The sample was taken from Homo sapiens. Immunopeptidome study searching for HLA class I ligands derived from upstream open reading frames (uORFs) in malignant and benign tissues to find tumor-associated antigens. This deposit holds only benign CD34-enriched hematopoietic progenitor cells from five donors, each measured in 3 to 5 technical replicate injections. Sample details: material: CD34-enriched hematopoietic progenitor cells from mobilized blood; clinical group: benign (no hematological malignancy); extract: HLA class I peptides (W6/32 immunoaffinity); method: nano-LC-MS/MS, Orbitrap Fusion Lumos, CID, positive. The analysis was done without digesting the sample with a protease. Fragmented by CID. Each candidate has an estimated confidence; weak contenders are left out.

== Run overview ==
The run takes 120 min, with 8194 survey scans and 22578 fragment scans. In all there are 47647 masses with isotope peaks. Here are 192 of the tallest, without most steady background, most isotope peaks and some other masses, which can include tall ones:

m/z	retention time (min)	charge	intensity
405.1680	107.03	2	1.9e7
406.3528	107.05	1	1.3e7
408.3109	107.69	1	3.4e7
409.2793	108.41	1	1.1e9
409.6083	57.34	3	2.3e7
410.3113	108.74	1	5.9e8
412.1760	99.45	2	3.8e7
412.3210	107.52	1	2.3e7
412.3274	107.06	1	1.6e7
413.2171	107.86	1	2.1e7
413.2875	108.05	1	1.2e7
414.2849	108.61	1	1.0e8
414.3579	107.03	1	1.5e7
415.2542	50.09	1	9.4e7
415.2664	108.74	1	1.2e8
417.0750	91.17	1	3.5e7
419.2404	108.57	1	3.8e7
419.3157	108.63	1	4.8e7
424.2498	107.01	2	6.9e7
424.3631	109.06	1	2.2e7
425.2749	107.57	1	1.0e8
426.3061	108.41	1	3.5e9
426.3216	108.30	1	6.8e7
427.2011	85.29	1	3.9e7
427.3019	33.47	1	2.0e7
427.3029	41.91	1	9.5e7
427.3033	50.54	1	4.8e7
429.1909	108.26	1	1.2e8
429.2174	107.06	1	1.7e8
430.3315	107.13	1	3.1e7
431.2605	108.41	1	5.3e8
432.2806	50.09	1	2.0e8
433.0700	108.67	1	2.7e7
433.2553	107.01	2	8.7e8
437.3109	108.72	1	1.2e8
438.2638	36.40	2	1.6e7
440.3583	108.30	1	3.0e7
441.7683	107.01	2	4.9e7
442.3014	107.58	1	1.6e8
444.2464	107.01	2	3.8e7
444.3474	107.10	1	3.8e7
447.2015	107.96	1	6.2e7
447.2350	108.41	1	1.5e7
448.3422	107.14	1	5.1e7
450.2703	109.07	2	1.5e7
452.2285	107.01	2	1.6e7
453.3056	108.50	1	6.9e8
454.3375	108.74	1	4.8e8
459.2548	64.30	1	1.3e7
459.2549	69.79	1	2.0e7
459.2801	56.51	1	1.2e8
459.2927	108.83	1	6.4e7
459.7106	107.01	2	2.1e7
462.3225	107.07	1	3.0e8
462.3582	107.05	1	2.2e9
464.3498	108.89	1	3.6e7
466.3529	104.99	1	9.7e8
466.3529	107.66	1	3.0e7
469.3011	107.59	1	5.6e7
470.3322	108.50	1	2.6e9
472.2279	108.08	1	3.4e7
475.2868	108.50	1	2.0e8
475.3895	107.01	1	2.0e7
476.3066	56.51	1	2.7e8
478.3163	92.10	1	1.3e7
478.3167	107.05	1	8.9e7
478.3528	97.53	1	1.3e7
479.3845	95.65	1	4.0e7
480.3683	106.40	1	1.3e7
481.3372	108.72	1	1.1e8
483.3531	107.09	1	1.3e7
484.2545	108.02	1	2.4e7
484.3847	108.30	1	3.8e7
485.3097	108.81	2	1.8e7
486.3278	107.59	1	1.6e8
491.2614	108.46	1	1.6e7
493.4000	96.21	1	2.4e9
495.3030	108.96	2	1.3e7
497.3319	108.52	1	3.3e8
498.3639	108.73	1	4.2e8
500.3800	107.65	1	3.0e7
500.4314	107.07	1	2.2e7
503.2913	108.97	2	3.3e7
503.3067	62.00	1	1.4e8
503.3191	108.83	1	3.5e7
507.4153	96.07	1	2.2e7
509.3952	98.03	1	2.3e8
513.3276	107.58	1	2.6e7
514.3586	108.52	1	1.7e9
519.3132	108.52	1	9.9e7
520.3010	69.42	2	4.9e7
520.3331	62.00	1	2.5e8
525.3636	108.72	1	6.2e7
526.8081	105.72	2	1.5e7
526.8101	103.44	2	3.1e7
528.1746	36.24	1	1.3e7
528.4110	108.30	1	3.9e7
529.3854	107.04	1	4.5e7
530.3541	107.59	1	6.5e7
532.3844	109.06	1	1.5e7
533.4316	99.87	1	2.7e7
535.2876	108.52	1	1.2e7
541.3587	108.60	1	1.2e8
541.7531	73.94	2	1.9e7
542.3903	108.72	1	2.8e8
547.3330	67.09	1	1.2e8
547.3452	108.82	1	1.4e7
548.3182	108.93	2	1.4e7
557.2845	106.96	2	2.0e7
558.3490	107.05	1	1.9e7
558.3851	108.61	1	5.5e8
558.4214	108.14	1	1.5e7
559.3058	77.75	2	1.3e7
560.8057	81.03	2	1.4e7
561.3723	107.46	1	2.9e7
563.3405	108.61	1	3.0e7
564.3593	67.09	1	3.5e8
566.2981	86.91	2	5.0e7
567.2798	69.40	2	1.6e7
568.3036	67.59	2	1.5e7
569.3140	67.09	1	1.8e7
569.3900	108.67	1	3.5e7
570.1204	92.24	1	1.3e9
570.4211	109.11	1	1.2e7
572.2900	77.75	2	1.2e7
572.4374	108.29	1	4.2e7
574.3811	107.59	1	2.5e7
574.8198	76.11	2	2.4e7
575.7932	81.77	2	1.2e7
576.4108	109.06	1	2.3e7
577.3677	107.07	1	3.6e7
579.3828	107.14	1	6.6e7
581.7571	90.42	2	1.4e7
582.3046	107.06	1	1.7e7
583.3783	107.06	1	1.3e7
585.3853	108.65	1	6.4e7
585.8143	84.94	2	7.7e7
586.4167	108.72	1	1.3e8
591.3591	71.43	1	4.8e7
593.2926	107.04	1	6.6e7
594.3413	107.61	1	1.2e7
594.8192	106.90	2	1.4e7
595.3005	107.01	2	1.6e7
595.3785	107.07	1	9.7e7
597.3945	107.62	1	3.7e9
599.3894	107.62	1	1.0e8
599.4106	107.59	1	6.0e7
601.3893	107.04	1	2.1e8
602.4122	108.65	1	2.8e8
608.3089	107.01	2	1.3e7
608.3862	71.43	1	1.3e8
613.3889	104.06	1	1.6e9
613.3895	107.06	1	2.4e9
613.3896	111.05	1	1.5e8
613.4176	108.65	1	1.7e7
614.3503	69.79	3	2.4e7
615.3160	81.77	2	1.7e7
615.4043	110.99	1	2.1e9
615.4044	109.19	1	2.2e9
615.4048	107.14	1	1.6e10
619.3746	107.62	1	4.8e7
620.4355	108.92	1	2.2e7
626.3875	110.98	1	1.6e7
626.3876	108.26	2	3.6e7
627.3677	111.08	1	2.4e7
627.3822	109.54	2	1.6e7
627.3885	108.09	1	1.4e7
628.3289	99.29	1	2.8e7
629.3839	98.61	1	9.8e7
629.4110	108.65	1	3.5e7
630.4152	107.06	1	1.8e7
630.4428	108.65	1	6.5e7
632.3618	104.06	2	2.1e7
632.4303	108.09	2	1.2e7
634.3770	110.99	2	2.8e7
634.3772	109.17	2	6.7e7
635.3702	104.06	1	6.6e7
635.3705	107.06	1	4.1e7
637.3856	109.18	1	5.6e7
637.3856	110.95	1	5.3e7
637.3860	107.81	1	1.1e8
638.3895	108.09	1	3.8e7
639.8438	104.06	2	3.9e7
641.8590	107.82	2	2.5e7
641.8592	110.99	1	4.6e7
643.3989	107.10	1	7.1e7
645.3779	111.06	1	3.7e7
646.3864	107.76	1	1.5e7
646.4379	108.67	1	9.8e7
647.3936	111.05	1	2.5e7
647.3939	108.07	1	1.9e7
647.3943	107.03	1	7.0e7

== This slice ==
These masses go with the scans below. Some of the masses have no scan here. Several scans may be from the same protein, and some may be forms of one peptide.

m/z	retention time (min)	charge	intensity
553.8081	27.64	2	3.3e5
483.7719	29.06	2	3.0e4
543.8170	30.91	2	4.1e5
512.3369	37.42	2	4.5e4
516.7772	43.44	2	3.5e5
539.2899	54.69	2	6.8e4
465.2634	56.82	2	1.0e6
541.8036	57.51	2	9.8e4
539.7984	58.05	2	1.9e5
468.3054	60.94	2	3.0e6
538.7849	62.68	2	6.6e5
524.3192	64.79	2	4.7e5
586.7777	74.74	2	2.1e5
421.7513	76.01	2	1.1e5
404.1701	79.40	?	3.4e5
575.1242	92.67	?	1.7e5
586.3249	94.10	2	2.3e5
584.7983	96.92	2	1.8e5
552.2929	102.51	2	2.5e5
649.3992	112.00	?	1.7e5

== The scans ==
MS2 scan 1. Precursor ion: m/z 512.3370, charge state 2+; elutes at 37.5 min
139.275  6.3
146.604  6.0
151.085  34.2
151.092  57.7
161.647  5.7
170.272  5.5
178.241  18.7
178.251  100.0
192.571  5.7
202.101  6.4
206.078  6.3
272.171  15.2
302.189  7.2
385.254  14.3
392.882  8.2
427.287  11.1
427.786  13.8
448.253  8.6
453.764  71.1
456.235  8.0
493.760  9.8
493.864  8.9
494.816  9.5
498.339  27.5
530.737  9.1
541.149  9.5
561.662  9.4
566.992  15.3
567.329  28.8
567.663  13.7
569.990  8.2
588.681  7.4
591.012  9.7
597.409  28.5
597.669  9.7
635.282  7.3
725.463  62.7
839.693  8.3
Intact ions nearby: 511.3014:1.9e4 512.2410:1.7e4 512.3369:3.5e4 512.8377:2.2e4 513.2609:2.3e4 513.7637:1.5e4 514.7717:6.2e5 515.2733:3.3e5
Marked peaks: y2 +PR = 272.171; y3 +I = 385.254; y4 +I = 498.339; y5 +V = 597.409; y6 +Q = 725.463; y7 2+ +K = 427.287
Candidate: GLKQVIIPR
ID confidence: 0.99

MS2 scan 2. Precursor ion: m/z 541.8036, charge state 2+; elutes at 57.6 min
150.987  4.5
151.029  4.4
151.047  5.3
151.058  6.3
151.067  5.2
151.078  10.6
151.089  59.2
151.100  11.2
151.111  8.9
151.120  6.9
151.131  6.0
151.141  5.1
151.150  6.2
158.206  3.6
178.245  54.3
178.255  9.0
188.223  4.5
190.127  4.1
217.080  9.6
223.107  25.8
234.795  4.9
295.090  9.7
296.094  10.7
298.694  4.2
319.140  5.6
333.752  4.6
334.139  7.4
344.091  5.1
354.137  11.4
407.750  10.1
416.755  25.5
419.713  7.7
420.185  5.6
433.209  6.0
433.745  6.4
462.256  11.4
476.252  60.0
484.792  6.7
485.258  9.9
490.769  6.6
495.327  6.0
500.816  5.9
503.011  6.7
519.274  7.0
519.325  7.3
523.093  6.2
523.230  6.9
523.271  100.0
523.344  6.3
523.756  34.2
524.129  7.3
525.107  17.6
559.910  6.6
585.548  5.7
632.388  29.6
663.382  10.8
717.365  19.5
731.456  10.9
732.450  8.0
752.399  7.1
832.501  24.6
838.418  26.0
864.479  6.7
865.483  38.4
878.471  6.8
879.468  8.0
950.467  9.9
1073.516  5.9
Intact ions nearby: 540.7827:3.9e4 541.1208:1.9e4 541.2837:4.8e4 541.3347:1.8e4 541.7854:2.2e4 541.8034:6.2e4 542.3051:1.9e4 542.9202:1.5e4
Marked peaks: y4 = 495.327; y5 +H = 632.388; y6 +V = 731.456; y7 +T = 832.501; y7 2+ = 416.755; b7 = 838.418; b7 2+ = 419.713; b8 2+ +L = 476.252; y7-H2O 2+ = 407.750; b3-H2O = 334.139; b4-H2O = 433.209; a2 = 223.107
Candidate: SYTVHLHLL
ID confidence: 0.99

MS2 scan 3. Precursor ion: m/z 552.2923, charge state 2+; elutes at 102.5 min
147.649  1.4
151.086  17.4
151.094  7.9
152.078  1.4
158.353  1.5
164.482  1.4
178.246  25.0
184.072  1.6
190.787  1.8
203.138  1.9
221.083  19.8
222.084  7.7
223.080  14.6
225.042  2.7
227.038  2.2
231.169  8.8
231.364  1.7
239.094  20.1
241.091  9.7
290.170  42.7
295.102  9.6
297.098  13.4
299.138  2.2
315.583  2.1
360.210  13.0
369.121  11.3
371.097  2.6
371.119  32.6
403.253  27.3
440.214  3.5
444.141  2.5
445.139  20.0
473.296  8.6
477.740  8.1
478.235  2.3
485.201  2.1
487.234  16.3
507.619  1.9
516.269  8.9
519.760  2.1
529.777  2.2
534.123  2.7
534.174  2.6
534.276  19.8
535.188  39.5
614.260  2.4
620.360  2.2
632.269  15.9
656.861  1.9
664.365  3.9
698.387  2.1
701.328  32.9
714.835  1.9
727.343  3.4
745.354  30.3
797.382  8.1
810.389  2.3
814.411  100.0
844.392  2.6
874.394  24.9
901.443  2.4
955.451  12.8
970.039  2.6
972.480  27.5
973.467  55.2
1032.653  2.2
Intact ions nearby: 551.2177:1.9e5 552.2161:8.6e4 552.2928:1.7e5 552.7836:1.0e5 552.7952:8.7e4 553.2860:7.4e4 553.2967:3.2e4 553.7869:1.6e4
Marked peaks: y2 +AI = 203.138; y3 +S = 290.170; y4 +I = 403.253; y6 +NF = 664.365; b3 +YYL = 440.214; b5 +NF = 701.328; b6 +I = 814.411; b7 +S = 901.443; b8 +A = 972.480; b6-NH3 = 797.382; b8-NH3 = 955.451; a2 = 299.138
Candidate: YYLNFISAI
ID confidence: 0.99
Another precursor seems to contribute: YYASFLEVL (2+, m/z 552.78): y2 = 231.169; y3 = 360.210; y4 = 473.296; b4 = 485.201; y5 = 620.360; b5 = 632.269; b6 = 745.354; b7 = 874.394; b8 = 973.467

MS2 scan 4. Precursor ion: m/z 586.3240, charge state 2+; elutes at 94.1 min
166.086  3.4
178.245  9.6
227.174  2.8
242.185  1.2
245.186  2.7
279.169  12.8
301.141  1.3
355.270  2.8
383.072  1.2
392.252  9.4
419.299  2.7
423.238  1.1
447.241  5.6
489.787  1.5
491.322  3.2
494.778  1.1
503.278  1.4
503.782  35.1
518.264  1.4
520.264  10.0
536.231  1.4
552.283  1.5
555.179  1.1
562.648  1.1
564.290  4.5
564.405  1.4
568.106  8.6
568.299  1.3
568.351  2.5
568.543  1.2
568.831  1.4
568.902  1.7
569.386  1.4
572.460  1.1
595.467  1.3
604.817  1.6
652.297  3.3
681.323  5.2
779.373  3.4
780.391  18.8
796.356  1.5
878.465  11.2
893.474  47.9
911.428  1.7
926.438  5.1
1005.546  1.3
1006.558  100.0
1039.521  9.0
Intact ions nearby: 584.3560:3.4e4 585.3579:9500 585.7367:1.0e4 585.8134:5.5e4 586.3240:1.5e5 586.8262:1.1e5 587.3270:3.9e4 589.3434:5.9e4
Marked peaks: y1 +F = 166.086; y2 +L = 279.169; y3 +L = 392.252; y4 +V = 491.322; b3 +KFF = 423.238; b4 +E = 552.283; b5 +E = 681.323; b6 +V = 780.391; b7 +L = 893.474; b7 2+ = 447.241; b8 +L = 1006.558; b8 2+ = 503.782; y7-H2O = 878.465; b8-H2O 2+ = 494.778; int. LL = 227.174
Candidate: KFFEEVLLF
ID confidence: 0.99

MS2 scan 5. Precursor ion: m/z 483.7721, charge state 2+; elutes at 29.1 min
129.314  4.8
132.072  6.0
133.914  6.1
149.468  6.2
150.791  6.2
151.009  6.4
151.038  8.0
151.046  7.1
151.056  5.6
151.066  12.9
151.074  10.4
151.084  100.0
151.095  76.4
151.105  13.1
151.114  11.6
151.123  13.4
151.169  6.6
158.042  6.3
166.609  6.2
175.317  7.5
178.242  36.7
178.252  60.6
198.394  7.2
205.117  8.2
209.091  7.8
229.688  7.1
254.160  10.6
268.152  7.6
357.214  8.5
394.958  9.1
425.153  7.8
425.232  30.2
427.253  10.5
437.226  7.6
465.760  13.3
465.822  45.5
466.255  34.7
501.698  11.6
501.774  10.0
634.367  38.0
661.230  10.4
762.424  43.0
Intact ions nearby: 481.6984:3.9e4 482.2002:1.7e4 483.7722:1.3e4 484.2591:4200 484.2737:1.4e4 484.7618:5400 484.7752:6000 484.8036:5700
Marked peaks: y2 +SV = 205.117; b2 +RP = 254.160; b5 2+ +SPP = 268.152; b6 +V = 634.367; b7 +Q = 762.424; b8 2+ +S = 425.232
Candidate: RPSPPVQSV
ID confidence: 0.70

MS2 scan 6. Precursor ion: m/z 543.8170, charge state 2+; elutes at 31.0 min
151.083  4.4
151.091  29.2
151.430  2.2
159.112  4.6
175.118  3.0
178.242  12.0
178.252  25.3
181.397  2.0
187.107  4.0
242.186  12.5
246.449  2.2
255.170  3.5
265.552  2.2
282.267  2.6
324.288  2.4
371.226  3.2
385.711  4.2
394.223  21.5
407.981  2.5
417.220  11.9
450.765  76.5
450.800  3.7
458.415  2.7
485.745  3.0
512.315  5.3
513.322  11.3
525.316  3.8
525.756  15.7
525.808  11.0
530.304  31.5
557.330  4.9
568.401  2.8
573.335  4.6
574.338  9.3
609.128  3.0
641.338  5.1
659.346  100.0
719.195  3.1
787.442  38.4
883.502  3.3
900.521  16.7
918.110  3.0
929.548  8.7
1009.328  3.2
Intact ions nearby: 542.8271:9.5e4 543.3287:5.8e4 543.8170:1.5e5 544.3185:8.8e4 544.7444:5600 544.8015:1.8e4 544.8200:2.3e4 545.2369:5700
Marked peaks: y1 +R = 175.118; y3 +QN = 417.220; y4 +L = 530.304; y5 +E = 659.346; y6 +K = 787.442; y6 2+ = 394.223; y7 +L = 900.521; y7 2+ = 450.765; b2 +SV = 187.107; b5 +LKE = 557.330; y5-H2O = 641.338; y6-NH3 2+ = 385.711; y7-NH3 = 883.502; a2 = 159.112; int. LK = 242.186; int. LKE = 371.226
Candidate: SVLKELQNR
ID confidence: 0.99

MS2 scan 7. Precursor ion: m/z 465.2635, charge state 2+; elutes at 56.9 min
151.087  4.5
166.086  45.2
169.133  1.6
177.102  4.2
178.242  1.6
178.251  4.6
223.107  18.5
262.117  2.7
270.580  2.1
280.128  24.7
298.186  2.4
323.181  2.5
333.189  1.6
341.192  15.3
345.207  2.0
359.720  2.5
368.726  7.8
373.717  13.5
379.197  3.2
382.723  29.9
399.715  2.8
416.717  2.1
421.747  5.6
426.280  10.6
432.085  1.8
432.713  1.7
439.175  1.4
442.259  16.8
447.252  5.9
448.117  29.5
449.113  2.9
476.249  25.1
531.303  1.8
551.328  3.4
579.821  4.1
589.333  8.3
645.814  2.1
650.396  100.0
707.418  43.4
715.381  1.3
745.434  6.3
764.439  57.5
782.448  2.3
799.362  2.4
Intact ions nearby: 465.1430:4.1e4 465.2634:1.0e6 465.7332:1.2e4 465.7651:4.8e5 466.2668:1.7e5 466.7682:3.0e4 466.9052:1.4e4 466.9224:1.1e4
Marked peaks: y1 +F = 166.086; y2 +G = 223.107; y3 +G = 280.128; y4 +V = 379.197; y5 +P = 476.249; y6 +L = 589.333; y7 +R = 745.434; y8 2+ +P = 421.747; b3 +SPR = 341.192; b5 +LP = 551.328; b6 +V = 650.396; b7 +G = 707.418; b8 +G = 764.439; b8 2+ = 382.723; y3-H2O = 262.117; b3-H2O = 323.181; b7-H2O 2+ = 345.207; b8-H2O 2+ = 373.717
Candidate: SPRLPVGGF
ID confidence: 0.99

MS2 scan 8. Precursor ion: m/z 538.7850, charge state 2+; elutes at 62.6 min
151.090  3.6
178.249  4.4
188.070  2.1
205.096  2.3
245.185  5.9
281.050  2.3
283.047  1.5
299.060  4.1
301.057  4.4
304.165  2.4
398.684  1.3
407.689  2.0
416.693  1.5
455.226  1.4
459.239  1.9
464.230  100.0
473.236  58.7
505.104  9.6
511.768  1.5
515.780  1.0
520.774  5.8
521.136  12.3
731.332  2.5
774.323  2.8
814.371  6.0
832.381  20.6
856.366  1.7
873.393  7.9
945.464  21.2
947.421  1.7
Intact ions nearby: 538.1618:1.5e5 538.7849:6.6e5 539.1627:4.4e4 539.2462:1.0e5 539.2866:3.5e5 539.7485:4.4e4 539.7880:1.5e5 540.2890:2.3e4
Marked peaks: y2 +LI = 245.185; b6 = 731.332; b7 +T = 832.381; b7 2+ = 416.693; b8 +L = 945.464; b8 2+ = 473.236; b7-H2O = 814.371; b7-H2O 2+ = 407.689; b8-H2O 2+ = 464.230
Candidate: HYLDTTTLI
ID confidence: 0.85

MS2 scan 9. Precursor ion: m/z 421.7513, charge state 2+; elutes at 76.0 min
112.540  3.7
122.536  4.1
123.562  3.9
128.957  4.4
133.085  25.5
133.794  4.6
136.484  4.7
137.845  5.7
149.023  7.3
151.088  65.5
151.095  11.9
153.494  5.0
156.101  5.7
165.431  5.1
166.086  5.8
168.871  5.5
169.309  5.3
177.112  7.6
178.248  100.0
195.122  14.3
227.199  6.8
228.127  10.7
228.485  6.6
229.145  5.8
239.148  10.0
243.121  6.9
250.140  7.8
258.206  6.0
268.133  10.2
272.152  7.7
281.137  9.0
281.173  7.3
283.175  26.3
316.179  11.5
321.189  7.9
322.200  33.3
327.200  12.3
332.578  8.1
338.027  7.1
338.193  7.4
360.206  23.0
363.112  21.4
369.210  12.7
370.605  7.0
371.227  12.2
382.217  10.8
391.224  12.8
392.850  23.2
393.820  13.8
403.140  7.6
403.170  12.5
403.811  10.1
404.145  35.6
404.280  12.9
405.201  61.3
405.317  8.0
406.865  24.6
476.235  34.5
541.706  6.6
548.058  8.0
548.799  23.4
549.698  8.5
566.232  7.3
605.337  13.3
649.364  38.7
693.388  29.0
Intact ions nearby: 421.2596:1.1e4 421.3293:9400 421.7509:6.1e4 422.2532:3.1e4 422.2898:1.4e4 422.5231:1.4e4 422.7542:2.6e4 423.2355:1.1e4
Marked peaks: -
Candidate: no peptide assigned

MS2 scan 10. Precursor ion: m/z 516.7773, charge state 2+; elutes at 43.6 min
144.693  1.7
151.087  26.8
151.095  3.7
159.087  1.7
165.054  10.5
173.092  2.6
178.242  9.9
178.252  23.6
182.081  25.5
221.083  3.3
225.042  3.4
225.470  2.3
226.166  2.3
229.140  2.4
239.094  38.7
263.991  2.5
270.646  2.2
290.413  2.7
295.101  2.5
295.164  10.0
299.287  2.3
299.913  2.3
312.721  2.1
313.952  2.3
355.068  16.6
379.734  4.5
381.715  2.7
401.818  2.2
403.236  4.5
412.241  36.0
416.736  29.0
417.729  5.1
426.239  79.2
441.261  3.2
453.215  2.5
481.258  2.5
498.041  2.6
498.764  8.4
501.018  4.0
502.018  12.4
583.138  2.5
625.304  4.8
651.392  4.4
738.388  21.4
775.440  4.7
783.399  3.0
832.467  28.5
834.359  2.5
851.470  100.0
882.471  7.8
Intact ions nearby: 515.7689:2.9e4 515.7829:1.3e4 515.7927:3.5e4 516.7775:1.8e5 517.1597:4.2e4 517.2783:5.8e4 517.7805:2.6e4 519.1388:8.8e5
Marked peaks: y1 +Y = 182.081; y2 +L = 295.164; y6 = 775.440; y7 +G = 832.467; y7 2+ = 416.736; y8 2+ +E = 481.258; b6 = 625.304; b7 +L = 738.388; b8 +L = 851.470; b8 2+ = 426.239; b8-NH3 2+ = 417.729; a2 = 173.092
Candidate: AEGPNRLLY
ID confidence: 0.99

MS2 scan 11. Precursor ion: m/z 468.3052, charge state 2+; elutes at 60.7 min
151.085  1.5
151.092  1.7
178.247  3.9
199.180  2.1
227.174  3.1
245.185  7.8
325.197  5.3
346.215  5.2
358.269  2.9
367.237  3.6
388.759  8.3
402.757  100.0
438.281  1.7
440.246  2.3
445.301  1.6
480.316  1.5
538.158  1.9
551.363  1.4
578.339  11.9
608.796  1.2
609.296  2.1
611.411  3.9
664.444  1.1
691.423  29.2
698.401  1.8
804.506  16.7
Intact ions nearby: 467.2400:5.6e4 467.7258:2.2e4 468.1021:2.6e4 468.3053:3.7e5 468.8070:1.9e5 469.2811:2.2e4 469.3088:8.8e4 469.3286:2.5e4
Marked peaks: y2 +LL = 245.185; y3 +L = 358.269; y6 +PGV = 611.411; b3 +APR = 325.197; b6 +PGV = 578.339; b7 +L = 691.423; b7 2+ = 346.215; b8 +L = 804.506; b8 2+ = 402.757; y2-H2O = 227.174; b2-H2O = 151.085; int. PGVLL = 480.316
Candidate: APRPGVLLL
ID confidence: 0.99

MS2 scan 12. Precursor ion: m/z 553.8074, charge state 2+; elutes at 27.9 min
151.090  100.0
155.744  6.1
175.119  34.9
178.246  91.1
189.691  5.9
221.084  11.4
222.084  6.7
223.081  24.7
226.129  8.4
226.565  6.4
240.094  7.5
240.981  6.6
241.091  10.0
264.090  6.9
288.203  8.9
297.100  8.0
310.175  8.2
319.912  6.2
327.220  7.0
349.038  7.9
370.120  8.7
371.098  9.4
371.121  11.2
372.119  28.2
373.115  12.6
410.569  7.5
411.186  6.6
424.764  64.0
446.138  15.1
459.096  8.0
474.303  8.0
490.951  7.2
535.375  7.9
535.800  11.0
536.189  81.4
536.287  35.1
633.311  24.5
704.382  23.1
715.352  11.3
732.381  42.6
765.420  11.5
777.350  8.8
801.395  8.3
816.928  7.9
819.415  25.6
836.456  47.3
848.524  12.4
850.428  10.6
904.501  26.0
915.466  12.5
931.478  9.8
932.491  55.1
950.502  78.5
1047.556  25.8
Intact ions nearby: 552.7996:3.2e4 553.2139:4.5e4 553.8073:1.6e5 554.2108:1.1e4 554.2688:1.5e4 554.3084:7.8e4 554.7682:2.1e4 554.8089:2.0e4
Marked peaks: y1 +R = 175.119; y2 +L = 288.203; y4 +VS = 474.303; y7 +GYA = 765.420; y8 +A = 836.456; y9 +N = 950.502; b6 = 633.311; b7 +V = 732.381; b8 +S = 819.415; b9 +L = 932.491; b7-NH3 = 715.352; b8-H2O = 801.395; b9-NH3 = 915.466; a7 = 704.382; a9 = 904.501
Candidate: RNAGYAVSLR
ID confidence: 0.99

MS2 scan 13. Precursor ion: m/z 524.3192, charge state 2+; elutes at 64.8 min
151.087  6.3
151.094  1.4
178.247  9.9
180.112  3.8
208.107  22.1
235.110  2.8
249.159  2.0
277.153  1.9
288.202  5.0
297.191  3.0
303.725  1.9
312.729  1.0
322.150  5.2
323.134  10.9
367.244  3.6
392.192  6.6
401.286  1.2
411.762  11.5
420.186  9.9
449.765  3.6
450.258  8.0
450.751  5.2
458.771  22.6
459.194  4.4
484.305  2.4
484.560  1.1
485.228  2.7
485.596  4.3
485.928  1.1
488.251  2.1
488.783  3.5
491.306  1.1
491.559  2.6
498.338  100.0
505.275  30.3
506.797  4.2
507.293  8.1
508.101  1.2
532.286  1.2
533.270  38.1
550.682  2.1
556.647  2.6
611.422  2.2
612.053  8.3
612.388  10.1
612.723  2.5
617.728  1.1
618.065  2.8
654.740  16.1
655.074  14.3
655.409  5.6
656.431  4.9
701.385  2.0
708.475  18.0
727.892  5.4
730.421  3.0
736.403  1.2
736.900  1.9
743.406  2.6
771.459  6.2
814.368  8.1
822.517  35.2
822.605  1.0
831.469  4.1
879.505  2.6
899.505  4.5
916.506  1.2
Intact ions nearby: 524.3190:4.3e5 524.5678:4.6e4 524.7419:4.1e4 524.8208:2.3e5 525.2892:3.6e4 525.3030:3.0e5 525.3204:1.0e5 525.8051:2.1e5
Marked peaks: y2 +RL = 288.202; y3 +L = 401.286; y4 +P = 498.338; y5 +L = 611.422; y6 +P = 708.475; y7 +N = 822.517; y7 2+ = 411.762; b8 2+ = 458.771; b2-H2O = 208.107; b3-H2O = 322.150; b3-NH3 = 323.134; b4-NH3 = 420.186; b5-H2O = 532.286; b5-NH3 = 533.270; b7-NH3 = 743.406; b8-NH3 = 899.505; b8-H2O 2+ = 449.765; b8-NH3 2+ = 450.258; int. PLR = 367.244
Candidate: QPNPLPLRL
ID confidence: 0.99

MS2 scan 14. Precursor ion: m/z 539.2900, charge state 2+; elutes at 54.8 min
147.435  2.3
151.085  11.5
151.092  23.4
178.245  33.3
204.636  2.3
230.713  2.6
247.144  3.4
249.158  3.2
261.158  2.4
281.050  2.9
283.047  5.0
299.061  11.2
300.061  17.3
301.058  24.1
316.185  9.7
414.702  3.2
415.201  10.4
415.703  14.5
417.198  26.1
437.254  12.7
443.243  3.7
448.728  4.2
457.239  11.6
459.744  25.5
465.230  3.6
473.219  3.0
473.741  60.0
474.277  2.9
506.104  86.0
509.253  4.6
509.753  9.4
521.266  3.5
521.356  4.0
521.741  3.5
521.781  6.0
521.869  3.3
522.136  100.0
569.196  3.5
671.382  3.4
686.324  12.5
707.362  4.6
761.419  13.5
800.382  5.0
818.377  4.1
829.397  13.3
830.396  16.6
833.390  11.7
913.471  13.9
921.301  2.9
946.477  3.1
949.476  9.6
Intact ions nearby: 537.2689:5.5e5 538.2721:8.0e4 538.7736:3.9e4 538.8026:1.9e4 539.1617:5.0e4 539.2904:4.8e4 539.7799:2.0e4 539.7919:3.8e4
Marked peaks: y6 = 671.382; y8 +YD = 949.476; b6 = 686.324; b7 +F = 833.390; b7 2+ = 417.198; b8 +L = 946.477; b8 2+ = 473.741; b8-NH3 2+ = 465.230
Candidate: KYDAAHFLI
ID confidence: 0.99

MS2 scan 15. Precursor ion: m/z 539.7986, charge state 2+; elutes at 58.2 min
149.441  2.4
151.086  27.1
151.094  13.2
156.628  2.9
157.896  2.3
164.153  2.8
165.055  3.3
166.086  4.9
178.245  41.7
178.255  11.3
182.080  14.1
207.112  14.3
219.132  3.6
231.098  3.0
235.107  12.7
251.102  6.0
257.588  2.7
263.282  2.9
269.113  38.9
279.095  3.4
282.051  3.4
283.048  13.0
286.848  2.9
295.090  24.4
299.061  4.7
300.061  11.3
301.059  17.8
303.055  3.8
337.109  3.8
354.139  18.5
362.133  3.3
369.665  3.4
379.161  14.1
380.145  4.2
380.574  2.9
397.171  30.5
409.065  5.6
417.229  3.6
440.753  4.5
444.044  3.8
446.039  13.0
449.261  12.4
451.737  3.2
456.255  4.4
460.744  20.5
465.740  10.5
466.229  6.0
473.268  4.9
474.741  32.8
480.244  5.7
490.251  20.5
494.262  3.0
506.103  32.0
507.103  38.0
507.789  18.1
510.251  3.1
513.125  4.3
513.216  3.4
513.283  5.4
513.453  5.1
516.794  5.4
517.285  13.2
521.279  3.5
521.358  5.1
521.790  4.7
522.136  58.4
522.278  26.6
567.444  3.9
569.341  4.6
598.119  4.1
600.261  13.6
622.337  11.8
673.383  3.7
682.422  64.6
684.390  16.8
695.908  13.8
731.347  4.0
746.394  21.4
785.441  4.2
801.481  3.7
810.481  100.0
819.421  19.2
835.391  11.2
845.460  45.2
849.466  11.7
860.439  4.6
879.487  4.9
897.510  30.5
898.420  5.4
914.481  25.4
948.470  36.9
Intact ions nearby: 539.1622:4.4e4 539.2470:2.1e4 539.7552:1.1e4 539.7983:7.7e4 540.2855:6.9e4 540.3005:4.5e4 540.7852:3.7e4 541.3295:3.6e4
Marked peaks: y1 +Y = 182.080; y2 +S = 269.113; y3 +Q = 397.171; y4 +L = 510.251; b4 = 456.255; b5 +L = 569.341; b6 +L = 682.422; b7 +Q = 810.481; b8 +S = 897.510; b8 2+ = 449.261; y2-H2O = 251.102; y3-H2O = 379.161; y3-NH3 = 380.145
Candidate: GEIRLLQSY
ID confidence: 0.99
Another precursor seems to contribute: AYVDKLEEL (2+, m/z 540.29): b2 = 235.107; y6 = 746.394; b7 = 819.421; y7 = 845.460; b8 = 948.470

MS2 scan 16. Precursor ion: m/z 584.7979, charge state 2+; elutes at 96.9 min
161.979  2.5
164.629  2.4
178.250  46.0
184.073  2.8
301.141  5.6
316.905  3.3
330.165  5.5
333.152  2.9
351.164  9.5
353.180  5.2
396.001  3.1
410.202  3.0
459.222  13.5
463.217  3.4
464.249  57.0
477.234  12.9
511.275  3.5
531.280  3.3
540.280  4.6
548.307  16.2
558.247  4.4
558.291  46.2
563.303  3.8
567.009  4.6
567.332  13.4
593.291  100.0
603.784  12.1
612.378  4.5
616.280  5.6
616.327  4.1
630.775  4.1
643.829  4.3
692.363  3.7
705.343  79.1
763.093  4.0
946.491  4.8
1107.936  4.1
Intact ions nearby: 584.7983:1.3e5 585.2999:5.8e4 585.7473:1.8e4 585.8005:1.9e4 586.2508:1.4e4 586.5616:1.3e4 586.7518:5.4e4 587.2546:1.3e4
Marked peaks: y3 +QGF = 351.164; y4 +L = 464.249; y5 +E = 593.291; y6 +V = 692.363; b3 +SEI = 330.165; b4 +F = 477.234; b6 +VE = 705.343; b8 +LQ = 946.491; y3-H2O = 333.152; b4-H2O = 459.222; b5-H2O = 558.291
Candidate: SEIFVELQGF
ID confidence: 0.99

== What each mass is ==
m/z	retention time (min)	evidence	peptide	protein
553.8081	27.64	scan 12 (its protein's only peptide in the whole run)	RNAGYAVSLR	SYNJ2BP (rests on one peptide)
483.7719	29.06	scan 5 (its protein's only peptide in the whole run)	RPSPPVQSV (uncertain)	PPRC1, if the peptide is right (rests on one peptide)
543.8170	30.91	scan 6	SVLKELQNR	URB1
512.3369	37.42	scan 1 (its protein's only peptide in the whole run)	GLKQVIIPR	LONP2 (rests on one peptide)
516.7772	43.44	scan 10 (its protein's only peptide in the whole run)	AEGPNRLLY	LPCAT4 (rests on one peptide)
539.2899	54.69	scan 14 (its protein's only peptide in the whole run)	KYDAAHFLI	ORMDL2 (rests on one peptide)
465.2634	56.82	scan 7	SPRLPVGGF	TRIP12
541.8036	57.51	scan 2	SYTVHLHLL	UNC13D
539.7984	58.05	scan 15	GEIRLLQSY	EED
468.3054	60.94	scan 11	APRPGVLLL	ELN
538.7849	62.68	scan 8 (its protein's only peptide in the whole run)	HYLDTTTLI	CRKL (or a close relative) (rests on one peptide)
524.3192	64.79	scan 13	QPNPLPLRL	PCM1
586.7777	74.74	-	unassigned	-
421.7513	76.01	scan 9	unassigned	-
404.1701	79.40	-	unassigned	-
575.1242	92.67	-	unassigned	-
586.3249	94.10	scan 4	KFFEEVLLF	TIPRL
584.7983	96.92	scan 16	SEIFVELQGF	TSN
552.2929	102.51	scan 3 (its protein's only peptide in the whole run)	YYLNFISAI	SCFD1 (rests on one peptide)
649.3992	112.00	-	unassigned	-